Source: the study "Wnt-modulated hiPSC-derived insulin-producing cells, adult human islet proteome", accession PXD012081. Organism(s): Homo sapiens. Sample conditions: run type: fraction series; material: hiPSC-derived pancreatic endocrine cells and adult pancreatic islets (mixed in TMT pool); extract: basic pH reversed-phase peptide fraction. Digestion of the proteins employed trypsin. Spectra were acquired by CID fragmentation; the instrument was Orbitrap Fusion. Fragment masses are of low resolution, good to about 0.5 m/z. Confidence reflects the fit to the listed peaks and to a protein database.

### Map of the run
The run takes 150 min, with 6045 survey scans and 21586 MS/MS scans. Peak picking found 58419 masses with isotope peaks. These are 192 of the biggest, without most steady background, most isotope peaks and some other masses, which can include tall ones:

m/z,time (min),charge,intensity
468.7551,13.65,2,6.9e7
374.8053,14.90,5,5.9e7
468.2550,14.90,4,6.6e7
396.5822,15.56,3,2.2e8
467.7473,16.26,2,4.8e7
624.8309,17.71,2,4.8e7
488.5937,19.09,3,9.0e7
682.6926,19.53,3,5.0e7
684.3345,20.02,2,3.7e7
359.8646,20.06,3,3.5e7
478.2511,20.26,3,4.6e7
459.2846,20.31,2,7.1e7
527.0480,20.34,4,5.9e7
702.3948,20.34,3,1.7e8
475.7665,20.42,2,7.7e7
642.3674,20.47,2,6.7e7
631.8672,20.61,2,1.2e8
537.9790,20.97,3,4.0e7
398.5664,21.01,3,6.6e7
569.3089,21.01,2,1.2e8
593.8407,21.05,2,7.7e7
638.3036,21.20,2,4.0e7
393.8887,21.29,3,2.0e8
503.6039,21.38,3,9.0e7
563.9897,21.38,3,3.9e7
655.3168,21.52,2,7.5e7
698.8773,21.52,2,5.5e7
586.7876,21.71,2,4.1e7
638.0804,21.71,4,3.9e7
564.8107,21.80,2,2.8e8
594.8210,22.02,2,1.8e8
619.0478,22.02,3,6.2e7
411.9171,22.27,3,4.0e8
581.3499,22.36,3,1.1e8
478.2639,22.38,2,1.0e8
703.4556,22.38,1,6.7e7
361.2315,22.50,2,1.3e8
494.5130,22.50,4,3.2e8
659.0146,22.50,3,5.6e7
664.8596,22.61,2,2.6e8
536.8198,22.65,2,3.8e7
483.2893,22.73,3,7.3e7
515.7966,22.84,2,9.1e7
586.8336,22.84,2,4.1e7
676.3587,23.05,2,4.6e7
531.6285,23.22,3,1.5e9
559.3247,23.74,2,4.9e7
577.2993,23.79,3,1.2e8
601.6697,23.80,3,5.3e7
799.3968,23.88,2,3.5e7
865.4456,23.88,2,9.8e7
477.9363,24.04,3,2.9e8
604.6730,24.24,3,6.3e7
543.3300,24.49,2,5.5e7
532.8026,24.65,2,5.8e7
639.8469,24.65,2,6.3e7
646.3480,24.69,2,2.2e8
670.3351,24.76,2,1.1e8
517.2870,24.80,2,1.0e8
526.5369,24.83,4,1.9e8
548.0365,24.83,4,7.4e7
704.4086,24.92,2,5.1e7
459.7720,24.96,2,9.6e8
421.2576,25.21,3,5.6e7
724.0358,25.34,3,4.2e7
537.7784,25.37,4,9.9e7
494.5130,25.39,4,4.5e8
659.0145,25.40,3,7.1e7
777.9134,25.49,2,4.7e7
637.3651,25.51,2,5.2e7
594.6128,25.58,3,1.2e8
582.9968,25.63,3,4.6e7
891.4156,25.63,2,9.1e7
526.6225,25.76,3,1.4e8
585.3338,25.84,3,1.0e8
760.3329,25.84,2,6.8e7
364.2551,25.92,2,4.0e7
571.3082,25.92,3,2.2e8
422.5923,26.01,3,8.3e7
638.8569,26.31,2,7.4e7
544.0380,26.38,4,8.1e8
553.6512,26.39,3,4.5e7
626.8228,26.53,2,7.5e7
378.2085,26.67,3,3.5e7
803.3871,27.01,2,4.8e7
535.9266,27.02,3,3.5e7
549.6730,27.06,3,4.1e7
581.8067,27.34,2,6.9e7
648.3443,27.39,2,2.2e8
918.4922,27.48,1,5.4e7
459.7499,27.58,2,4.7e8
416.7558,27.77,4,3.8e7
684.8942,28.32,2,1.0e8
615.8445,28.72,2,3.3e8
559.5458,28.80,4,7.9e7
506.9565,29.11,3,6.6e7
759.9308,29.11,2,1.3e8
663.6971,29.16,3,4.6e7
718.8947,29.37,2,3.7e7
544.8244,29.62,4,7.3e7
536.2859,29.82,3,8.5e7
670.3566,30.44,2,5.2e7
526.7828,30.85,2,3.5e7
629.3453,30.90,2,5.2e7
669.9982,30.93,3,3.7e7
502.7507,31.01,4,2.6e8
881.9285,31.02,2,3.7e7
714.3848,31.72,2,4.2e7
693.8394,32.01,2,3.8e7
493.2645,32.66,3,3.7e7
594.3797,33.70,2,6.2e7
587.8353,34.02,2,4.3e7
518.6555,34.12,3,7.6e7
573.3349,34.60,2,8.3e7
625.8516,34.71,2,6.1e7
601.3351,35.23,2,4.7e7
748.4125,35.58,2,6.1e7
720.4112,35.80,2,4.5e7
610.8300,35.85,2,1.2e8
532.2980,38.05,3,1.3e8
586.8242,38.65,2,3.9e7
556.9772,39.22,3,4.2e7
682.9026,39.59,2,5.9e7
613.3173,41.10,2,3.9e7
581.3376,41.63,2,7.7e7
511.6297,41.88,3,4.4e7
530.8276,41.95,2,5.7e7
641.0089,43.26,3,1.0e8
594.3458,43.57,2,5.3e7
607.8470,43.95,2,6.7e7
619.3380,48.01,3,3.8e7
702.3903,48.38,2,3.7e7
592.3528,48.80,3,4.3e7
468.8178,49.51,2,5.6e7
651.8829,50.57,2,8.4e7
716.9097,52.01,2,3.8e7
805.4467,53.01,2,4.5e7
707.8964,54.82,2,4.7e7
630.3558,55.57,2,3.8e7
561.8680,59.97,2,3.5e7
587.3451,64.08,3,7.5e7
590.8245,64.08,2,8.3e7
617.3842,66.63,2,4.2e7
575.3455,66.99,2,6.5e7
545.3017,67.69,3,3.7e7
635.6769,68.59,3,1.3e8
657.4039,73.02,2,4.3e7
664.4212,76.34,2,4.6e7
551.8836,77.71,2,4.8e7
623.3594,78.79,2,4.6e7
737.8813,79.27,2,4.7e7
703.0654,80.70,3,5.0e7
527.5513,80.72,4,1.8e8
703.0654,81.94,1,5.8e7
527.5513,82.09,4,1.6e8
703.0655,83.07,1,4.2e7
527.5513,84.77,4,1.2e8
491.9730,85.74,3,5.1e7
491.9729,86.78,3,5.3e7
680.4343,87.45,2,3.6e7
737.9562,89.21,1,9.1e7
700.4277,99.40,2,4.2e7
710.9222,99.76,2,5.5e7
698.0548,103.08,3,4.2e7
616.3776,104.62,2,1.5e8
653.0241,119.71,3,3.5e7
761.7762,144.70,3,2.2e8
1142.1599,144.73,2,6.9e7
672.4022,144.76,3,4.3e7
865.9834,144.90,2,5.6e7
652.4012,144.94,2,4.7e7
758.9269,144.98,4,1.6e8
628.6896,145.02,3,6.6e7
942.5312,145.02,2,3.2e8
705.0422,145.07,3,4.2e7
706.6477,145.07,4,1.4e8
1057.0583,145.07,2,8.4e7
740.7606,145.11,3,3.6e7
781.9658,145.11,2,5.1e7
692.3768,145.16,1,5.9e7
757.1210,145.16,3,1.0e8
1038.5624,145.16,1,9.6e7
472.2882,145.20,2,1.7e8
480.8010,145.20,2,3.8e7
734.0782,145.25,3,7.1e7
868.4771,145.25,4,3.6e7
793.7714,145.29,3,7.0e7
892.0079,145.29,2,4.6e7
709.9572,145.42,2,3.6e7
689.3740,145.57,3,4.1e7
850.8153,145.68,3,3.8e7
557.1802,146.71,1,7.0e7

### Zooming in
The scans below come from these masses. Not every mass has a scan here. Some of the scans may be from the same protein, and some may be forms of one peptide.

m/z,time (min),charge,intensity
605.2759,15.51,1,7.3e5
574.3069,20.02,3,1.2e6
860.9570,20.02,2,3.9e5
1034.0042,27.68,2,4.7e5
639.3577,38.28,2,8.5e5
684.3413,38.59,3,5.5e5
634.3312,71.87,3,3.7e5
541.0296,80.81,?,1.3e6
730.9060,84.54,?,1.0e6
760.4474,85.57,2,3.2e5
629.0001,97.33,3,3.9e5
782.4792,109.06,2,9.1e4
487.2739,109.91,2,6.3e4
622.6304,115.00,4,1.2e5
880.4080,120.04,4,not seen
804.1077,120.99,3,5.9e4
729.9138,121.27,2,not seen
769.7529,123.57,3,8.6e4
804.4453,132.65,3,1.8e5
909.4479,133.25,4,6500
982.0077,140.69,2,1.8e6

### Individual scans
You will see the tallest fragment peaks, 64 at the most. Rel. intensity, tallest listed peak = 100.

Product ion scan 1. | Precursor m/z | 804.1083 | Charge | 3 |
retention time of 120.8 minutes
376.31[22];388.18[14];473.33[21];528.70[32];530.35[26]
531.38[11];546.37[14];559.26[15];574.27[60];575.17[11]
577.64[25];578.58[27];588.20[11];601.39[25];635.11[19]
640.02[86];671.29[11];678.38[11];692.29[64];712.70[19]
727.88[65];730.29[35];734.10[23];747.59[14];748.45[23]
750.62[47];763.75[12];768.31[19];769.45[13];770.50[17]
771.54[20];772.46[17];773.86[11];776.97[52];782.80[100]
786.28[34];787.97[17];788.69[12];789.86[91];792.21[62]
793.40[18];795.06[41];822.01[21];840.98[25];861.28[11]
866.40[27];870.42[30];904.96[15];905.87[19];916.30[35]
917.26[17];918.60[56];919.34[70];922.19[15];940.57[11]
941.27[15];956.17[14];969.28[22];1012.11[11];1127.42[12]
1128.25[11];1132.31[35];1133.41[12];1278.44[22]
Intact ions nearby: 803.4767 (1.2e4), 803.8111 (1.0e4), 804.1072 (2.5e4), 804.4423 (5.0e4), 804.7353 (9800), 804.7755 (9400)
Identified fragments: y1+ +K(tmt) (376.31) | y2+ +P (473.33) | y3+ +G (530.35) | y4+ +A (601.39) | y5+ +E (730.29) | y6+ +W (916.30) | y10+ (1278.44) | y10++ (640.02) | y13++ +GPI (773.86) | y14++ +P (822.01) | y15++ +P (870.42) | y16++ +P (919.34) | y17++ +W (1012.11) | b2+ +(tmt)-SA (388.18) | b3+ +W (574.27) | b4+ +P (671.29) | b5+ +P (768.31) | b14++ (840.98) | b15++ +E (905.87) | b16++ +A (941.27) | b17++ +G (969.28) | y3+ 13C (531.38) | b3+ 13C (575.17) | y6+ 13C (917.26)
Peptide call: (tmt)-SAWPPPGPIPAGHWEAGPK(tmt), probability 0.99
Protein: Sterol regulatory element-binding protein cleavage-activating protein (SCAP, Q12770)

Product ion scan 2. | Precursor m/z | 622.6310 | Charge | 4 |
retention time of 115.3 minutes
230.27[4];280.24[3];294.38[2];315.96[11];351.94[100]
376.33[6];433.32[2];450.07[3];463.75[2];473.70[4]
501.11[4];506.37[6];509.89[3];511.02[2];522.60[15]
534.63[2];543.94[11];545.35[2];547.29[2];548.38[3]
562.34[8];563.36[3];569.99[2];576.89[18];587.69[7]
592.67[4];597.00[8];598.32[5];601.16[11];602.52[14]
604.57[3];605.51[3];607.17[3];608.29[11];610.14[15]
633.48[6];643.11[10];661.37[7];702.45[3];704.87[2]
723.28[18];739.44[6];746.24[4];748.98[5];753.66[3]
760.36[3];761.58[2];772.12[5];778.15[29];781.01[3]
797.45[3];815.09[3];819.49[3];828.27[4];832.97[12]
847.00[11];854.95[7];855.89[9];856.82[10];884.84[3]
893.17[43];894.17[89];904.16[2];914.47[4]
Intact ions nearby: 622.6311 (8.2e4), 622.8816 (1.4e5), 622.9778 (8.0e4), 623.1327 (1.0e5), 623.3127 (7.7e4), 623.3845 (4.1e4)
Identified fragments: y1+ +K(tmt) (376.33) | y2+ +W (562.34) | y3+ +V (661.37) | y4+ +V (760.36) | y8++ (723.28) | y11++ +PED (893.17) | b2+ +(tmt)-K(tmt)D (702.45) | b2++ (351.94) | b5++ +PED (522.60) | b8++ +VK(tmt)E (815.09) | b8+++ (543.94) | b9+++ +V (576.89) | b11+++ +VV (643.11) | y2+ 13C (563.36)
Peptide call: (tmt)-K(tmt)DPEDVK(tmt)EVVVWK(tmt), probability 0.99
Protein: Sorting nexin-15 (SNX15, Q9NRS6)

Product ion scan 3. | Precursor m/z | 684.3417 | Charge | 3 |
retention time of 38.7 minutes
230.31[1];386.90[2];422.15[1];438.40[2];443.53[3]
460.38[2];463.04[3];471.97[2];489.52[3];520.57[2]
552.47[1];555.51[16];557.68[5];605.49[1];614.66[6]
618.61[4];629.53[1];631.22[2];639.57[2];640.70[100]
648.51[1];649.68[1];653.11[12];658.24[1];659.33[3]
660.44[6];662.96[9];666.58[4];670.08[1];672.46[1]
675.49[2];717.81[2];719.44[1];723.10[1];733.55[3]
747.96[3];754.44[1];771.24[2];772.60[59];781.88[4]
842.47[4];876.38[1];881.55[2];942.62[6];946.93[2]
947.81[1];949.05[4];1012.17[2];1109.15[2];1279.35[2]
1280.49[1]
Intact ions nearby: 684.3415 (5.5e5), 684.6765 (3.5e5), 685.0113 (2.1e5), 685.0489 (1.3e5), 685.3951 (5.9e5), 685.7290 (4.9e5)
Identified fragments: y8+ (842.47) | y11++ +PP(ox)G (555.51) | y13++ +P(ox)G (640.70) | y16++ +P(ox)GL (781.88) | b3+ +(tmt)-TGT (489.52) | b5+ +P(ox)G (659.33) | b6+ +L (772.60) | b8+ +P(ox)G (942.62) | b14++ (747.96)
Peptide call: (tmt)-TGTP(ox)GLP(ox)GPP(ox)GPMGPP(ox)GDR, probability 0.70
Protein: Collagen alpha-1(XII) chain (COL12A1, Q99715), if the peptide is right

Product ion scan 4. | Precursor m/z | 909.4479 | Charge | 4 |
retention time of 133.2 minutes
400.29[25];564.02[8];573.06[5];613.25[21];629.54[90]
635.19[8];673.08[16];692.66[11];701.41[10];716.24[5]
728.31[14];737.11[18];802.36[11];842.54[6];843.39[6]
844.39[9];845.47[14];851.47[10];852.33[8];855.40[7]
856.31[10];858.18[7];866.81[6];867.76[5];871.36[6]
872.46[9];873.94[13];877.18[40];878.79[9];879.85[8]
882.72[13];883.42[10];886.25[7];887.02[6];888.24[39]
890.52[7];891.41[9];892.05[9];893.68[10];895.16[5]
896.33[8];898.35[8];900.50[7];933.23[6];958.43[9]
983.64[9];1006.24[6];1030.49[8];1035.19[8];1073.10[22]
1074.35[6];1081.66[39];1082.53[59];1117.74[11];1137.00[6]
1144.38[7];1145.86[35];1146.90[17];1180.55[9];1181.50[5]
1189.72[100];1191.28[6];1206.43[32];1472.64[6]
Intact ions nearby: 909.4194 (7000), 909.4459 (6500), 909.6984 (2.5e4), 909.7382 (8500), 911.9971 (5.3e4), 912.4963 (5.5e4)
Identified fragments: y6+ (635.19) | y22++ (1081.66) | y23++ +A (1117.74) | y24++ +G (1145.86) | y25++ +S (1189.72) | b2+ +(tmt)-GI (400.29) | b5+ +PGF (701.41) | b7+ +GN (872.46) | b9+ +TG (1030.49) | b11++ +NI (629.54) | b12++ +S (673.08) | b14+ +GA (1472.64) | b14++ (737.11) | y22-H2O++ (1073.10) | y24-H2O++ (1137.00) | y25-H2O++ (1180.55) | b7-NH3+ (855.40) | a7+ (844.39)
Peptide call: (tmt)-GIPGFGNTGNISGAPVTYPSAGAQGVNNTASGN(deam)NSR, probability 0.40; or (tmt)-GIPGFGNTGNISGAPVTYPSAGAQGVNNTASGNN(deam)SR, probability 0.30; or (tmt)-GIPGFGNTGNISGAPVTYPSAGAQGVN(deam)NTASGNNSR, probability 0.05; or (tmt)-GIPGFGNTGNISGAPVTYPSAGAQGVNN(deam)TASGNNSR, probability 0.05
Protein: ATP-dependent RNA helicase DDX42 (DDX42, Q86XP3), if the peptide is right

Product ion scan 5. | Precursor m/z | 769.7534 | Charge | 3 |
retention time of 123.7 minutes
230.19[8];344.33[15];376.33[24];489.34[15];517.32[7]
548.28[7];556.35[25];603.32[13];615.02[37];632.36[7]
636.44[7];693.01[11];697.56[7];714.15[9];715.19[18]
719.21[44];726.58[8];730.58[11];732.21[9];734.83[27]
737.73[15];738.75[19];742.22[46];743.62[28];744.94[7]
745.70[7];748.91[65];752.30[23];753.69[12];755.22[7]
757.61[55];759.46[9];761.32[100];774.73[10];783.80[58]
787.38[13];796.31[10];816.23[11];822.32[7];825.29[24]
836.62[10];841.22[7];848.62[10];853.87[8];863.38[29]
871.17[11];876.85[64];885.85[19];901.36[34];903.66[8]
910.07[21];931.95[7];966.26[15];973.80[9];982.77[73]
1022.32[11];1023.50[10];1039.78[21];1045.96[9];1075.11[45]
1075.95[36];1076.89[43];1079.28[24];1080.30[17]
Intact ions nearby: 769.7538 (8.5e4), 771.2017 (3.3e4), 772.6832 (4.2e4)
Identified fragments: y1+ +K(tmt) (376.33) | y2+ +I (489.34) | y3+ +F (636.44) | y4+ +C(cam) (796.31) | y7++ +K(tmt)PW (719.21) | y8++ +E (783.80) | y9++ +D (841.22) | y10++ +A (876.85) | b1+ +(tmt)-N (344.33) | b3+ +PD (556.35) | b5+ +AD (742.22) | b7++ +EK(tmt) (615.02) | b10++ +PWC(cam) (836.62) | b11++ +F (910.07) | y12++ or y5+ (982.77)
Peptide call: (tmt)-NPDADEK(tmt)PWC(cam)FIK(tmt), probability 0.99
Protein: Factor VII-activating protease (HABP2, Q14520)

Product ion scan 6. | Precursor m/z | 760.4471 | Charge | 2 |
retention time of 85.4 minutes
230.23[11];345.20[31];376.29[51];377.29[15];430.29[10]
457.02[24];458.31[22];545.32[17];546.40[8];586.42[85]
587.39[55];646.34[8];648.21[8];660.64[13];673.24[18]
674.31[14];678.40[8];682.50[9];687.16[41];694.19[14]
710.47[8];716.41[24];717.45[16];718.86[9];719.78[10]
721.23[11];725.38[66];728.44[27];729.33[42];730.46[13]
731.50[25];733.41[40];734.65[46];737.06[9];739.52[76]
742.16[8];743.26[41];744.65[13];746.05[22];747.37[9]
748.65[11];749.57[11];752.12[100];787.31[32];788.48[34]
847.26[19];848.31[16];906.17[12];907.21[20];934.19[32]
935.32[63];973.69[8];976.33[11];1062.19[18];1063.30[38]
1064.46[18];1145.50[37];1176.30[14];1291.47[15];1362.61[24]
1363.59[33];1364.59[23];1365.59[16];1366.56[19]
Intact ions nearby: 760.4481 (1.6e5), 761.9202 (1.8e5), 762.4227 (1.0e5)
Identified fragments: y1+ +K(tmt) (376.29) | y3+ +PI (586.42) | y4+ +F (733.41) | b1+ +(tmt)-D (345.20) | b2+ +I (458.31) | b3+ +S (545.32) | b4+ +Q (673.24) | b5+ +N (787.31) | y4-NH3+ (716.41) | a2+ (430.29) | y1+ 13C (377.29) | b3+ 13C (546.40)
Peptide call: (tmt)-DISQNFPIK(tmt), probability 0.99
Protein: UDP-glucose:glycoprotein glucosyltransferase 2 (UGGT2, Q9NYU1)

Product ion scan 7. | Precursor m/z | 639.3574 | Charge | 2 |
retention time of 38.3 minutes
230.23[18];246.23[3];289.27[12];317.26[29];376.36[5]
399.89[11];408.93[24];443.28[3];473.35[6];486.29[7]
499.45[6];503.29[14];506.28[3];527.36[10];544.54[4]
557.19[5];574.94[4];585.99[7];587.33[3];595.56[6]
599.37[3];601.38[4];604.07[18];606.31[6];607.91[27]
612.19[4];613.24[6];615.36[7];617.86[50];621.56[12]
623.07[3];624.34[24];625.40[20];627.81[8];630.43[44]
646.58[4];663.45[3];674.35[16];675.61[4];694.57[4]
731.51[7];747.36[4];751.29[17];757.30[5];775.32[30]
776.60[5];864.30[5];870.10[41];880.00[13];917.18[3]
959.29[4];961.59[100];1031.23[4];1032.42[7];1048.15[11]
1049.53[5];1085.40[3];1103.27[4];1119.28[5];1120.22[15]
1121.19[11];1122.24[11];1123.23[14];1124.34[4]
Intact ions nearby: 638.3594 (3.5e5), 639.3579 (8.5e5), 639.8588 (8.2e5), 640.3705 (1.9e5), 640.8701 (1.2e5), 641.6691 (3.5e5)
Identified fragments: y5+ (503.29) | y6+ +T (604.07) | y7+ +F (751.29) | y7++ (376.36) | y8+ +I (864.30) | y9+ +P (961.59) | b1+ +(tmt)-S (317.26) | b3+ +PI (527.36) | b4+ +F (674.35) | b5+ +T (775.32) | y5-NH3+ (486.29) | y6-NH3+ (587.33) | b5-H2O+ (757.30) | a1+ (289.27) | a3+ (499.45) | precursor-H2O++ (630.43)
Peptide call: (tmt)-SPIFTPSSGR, probability 0.99
Protein: GREB1-like protein (GREB1L, Q9C091)

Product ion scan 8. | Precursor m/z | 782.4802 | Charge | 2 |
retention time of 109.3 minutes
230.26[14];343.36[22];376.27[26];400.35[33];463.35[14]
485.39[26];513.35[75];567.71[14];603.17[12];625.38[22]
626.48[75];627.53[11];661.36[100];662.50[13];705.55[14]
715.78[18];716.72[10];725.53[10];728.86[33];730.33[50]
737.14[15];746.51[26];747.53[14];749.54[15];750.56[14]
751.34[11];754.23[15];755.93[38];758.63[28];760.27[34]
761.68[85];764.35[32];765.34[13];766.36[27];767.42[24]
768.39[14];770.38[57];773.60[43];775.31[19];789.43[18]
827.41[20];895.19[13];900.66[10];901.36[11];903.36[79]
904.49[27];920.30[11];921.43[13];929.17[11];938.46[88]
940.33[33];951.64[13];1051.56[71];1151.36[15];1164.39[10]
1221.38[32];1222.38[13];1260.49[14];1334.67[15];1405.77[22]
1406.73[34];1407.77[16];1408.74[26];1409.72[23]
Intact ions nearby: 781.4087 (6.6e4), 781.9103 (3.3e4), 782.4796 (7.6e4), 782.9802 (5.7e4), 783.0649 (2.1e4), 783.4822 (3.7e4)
Identified fragments: y1+ +K(tmt) (376.27) | y2+ +S (463.35) | y4+ +PT (661.36) | y5+ +N (775.31) | y6+ +Y (938.46) | y7+ +I (1051.56) | b1+ +(tmt)-L (343.36) | b2+ +G (400.35) | b3+ +I (513.35) | b4+ +I (626.48) | b5+ +Y (789.43) | y6-NH3+ (921.43) | a3+ (485.39) | precursor-H2O++ (773.60) | b4+ 13C (627.53) | y4+ 13C (662.50)
Peptide call: (tmt)-LGIIYNPTSK(tmt), probability 0.99
Protein: UDP-glucose:glycoprotein glucosyltransferase 2 (UGGT2, Q9NYU1)

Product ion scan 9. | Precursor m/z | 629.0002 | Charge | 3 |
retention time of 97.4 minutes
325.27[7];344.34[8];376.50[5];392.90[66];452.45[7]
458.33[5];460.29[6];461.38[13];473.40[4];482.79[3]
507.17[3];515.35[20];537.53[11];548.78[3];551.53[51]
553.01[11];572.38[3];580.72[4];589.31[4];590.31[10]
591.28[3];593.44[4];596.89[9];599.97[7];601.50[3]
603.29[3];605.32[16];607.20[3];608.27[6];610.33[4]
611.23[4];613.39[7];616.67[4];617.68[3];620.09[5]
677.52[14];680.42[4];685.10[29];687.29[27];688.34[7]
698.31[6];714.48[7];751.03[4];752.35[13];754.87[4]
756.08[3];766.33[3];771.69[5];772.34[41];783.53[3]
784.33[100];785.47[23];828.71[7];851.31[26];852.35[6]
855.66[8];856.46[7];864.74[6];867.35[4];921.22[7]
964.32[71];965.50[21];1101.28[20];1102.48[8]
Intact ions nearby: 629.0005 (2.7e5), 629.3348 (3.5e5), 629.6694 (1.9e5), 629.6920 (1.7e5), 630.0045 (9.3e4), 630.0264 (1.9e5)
Identified fragments: y6+ (590.31) | y7+ +P (687.29) | y7++ (344.34) | y8+ +P (784.33) | y8++ (392.90) | y9++ +H (461.38) | y13++ (714.48) | y14++ +D (772.34) | b2+ +(tmt)-LD (458.33) | b3+ +M (589.31) | b4+ +Y (752.35) | b5+ +V (851.31) | b6+ +L (964.32) | b7++ +H (551.53) | b8++ +P (599.97) | y6+ 13C (591.28) | y7+ 13C (688.34) | y8+ 13C (785.47) | b5+ 13C (852.35) | b6+ 13C (965.50)
Peptide call: (tmt)-LDMYVLHPPSAGAER, probability 0.99
Protein: Microtubule-associated protein 1S (MAP1S, Q66K74)

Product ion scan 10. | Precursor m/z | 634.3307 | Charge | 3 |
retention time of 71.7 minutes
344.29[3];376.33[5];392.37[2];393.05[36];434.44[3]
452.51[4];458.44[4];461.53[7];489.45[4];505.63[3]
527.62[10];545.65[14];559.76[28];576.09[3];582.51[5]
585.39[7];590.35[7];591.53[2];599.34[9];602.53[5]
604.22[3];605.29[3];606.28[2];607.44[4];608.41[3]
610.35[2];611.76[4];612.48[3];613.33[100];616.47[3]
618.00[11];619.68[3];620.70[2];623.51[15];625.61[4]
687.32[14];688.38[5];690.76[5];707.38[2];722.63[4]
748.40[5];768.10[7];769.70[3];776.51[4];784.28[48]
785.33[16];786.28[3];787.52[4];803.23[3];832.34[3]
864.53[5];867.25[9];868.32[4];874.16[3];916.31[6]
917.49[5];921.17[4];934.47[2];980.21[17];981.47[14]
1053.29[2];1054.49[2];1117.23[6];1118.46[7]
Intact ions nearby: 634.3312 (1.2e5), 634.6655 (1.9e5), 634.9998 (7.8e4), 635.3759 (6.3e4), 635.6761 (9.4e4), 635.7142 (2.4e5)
Against scan 9, the neutral mass is about 15.99 Da heavier. Shared peaks include scan 9's y7+, y8+ and y8++. Moved by the same mass, divided by the ion's charge: scan 9's b3+ to 605.29, b4+ to 768.10, b5+ to 867.25, b6+ to 980.21, b7++ to 559.76.
Identified fragments: y7+ (687.32) | y8+ +P (784.28) | y8++ (393.05) | y9+ +H (921.17) | b3+ +(tmt)-LDM(ox) (605.29) | b4+ +Y (768.10) | b5+ +V (867.25) | b6+ +L (980.21) | b7++ +H (559.76) | y7+ 13C (688.38) | y8+ 13C (785.33) | b5+ 13C (868.32)
Peptide call: (tmt)-LDM(ox)YVLHPPSAGAER, probability 0.99
Protein: Microtubule-associated protein 1S (MAP1S, Q66K74)

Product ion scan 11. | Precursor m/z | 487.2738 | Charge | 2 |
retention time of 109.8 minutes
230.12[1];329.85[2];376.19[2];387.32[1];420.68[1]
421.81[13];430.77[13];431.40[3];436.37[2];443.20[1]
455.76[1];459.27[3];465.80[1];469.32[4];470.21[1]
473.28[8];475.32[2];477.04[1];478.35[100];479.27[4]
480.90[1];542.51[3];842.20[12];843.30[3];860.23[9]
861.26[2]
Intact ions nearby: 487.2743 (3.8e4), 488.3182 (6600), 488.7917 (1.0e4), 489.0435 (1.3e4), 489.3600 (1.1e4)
Identified fragments: no assignments
Peptide call: none found

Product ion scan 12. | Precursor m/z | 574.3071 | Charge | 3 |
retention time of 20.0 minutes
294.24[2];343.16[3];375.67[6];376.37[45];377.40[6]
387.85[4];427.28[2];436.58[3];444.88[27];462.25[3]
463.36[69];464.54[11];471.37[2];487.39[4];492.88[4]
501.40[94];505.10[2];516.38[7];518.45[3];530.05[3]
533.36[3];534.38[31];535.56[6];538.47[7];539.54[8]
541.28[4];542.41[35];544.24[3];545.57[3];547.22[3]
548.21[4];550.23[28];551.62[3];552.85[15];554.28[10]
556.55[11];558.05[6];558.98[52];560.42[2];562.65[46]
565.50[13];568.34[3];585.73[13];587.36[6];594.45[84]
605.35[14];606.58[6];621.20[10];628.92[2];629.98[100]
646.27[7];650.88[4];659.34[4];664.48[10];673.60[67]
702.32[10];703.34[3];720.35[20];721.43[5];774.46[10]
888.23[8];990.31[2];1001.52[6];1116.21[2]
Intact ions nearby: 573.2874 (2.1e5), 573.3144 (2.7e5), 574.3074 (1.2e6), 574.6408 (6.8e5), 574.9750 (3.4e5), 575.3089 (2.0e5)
Identified fragments: y1+ +K(tmt) (376.37) | y2+ +S (463.36) | y3+ +A (534.38) | y4+ +A (605.35) | y5+ +D (720.35) | y8++ +QNL (538.47) | b2+ +(tmt)-QC(cam) (518.45) | b3+ +Q (646.27) | b4+ +Q (774.46) | b5++ +N (444.88) | b6+ +L (1001.52) | b6++ (501.40) | b7++ +D (558.98) | b8++ +A (594.45) | b9++ +A (629.98) | b10++ +S (673.60) | y3-H2O+ (516.38) | y4-H2O+ (587.36) | b10-H2O++ (664.48) | b7-H2O++ or b7-NH3++ (550.23) | b8-H2O++ or b8-NH3++ (585.73) | y1+ 13C (377.40) | y2+ 13C (464.54) | y3+ 13C (535.56) | y5+ 13C (721.43)
Peptide call: (tmt)-QC(cam)QQNLDAASK(tmt), probability 0.99
Protein: Mitotic spindle assembly checkpoint protein MAD1 (MAD1L1, Q9Y6D9)

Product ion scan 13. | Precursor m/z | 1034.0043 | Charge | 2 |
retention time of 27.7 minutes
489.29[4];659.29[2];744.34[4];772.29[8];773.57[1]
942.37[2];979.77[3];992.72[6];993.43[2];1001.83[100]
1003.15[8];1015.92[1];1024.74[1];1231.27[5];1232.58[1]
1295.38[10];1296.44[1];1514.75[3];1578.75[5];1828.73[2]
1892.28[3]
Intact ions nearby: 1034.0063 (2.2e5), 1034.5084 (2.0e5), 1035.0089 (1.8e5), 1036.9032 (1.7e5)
Identified fragments: no assignments
Peptide call: no confident match

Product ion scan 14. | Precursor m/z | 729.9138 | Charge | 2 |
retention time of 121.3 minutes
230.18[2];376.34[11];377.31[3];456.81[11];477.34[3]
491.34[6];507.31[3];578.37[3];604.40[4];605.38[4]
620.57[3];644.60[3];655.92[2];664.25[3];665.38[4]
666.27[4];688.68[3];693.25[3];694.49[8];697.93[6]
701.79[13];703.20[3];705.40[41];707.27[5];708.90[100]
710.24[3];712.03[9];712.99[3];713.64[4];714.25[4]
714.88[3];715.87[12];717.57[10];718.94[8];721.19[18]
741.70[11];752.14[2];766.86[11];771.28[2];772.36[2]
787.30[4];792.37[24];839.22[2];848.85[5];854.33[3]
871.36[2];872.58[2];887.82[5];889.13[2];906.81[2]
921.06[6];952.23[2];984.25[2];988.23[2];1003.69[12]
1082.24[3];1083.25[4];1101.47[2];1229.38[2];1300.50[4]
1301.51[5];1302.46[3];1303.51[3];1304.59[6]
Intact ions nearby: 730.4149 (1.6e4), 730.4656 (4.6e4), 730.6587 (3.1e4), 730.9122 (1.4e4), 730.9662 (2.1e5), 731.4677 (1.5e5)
Identified fragments: y1+ +K(tmt) (376.34) | y2+ +M (507.31) | y4+ +SL (707.27) | y5+ +F (854.33) | b2+ +(tmt)-FN (491.34) | b3+ +N (605.38) | precursor-H2O++ (721.19)
Peptide call: (tmt)-FNNFSLMK(tmt), probability 0.90
Protein: GREB1-like protein (GREB1L, Q9C091)

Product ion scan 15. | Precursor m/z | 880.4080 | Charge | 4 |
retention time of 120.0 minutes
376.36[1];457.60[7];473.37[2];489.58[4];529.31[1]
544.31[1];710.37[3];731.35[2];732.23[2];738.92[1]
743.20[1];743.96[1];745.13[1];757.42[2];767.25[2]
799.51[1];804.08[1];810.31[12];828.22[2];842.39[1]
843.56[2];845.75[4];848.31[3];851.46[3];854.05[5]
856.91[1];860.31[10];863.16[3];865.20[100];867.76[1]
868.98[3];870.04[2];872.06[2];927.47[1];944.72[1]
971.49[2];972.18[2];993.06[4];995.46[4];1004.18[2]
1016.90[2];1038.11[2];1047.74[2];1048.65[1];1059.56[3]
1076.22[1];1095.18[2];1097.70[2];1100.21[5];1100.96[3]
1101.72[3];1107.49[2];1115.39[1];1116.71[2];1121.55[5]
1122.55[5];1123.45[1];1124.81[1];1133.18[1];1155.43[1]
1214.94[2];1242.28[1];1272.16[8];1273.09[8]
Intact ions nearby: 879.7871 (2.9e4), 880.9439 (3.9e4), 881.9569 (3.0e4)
Identified fragments: no assignments
Peptide call: unidentified

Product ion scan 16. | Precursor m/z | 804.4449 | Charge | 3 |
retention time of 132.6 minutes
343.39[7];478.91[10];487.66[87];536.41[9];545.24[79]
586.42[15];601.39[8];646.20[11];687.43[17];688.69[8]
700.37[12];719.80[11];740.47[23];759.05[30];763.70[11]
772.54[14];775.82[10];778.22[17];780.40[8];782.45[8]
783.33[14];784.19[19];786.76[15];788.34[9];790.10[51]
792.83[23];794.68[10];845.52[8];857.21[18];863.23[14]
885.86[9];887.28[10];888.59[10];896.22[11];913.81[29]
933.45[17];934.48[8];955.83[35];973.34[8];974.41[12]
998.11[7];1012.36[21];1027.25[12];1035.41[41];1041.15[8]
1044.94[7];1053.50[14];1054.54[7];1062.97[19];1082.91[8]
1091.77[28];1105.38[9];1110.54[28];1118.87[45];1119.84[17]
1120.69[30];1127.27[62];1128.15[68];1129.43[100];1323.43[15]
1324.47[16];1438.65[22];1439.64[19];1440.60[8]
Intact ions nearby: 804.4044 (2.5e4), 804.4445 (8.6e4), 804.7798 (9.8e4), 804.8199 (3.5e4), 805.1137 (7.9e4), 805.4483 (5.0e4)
Identified fragments: y7++ (545.24) | y9++ +SD (646.20) | y13++ (863.23) | y14++ +T (913.81) | y16++ +NE (1035.41) | b1+ +(tmt)-L (343.39) | b3+ +NE (586.42) | b4+ +T (687.43) | b7+ +LSS (974.41) | b11+ (1438.65) | b13++ +NK(tmt) (955.83) | b14++ +I (1012.36) | b15++ +T (1062.97) | b16++ +I (1118.87) | b5-H2O+ (782.45) | y6++ or b7++ (487.66) | b11++ or y10++ (719.80) | b11+ 13C (1439.64)
Peptide call: (tmt)-LNETLSSFSDDNK(tmt)ITIR, probability 0.99
Protein: Ubiquitin carboxyl-terminal hydrolase 47 (USP47, Q96K76)

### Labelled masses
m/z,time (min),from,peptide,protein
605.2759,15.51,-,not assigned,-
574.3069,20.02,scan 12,(tmt)-QC(cam)QQNLDAASK(tmt),MAD1L1
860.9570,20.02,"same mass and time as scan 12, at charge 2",(tmt)-QC(cam)QQNLDAASK(tmt),MAD1L1
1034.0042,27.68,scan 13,not assigned,-
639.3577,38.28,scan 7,(tmt)-SPIFTPSSGR,GREB1L
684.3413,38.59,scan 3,(tmt)-TGTP(ox)GLP(ox)GPP(ox)GPMGPP(ox)GDR (uncertain),"COL12A1, if the peptide is right"
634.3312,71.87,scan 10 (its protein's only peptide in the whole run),(tmt)-LDM(ox)YVLHPPSAGAER,MAP1S (rests on one peptide)
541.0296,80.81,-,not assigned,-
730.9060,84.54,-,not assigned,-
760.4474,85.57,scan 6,(tmt)-DISQNFPIK(tmt),UGGT2
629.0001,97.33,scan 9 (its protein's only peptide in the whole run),(tmt)-LDMYVLHPPSAGAER,MAP1S (rests on one peptide)
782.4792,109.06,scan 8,(tmt)-LGIIYNPTSK(tmt),UGGT2
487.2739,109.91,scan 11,not assigned,-
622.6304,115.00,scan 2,(tmt)-K(tmt)DPEDVK(tmt)EVVVWK(tmt),SNX15
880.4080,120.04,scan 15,not assigned,-
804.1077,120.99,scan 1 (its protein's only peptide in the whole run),(tmt)-SAWPPPGPIPAGHWEAGPK(tmt),SCAP (rests on one peptide)
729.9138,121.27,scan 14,(tmt)-FNNFSLMK(tmt),GREB1L
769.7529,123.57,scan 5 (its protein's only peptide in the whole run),(tmt)-NPDADEK(tmt)PWC(cam)FIK(tmt),HABP2 (rests on one peptide)
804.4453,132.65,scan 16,(tmt)-LNETLSSFSDDNK(tmt)ITIR,USP47
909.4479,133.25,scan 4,(tmt)-GIPGFGNTGNISGAPVTYPSAGAQGVNNTASGN(deam)NSR (only a guess),"DDX42, if the peptide is right"
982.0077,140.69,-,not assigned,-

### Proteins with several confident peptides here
- Scans 6 and 8: 2 peptides of UDP-glucose:glycoprotein glucosyltransferase 2 (UGGT2, Q9NYU1). These scans cover residues 334-342 and 773-782 of its 1516 residues.
- Scans 7 and 14: 2 peptides of GREB1-like protein (GREB1L, Q9C091). These scans cover residues 1517-1526 and 1732-1739 of its 1923 residues.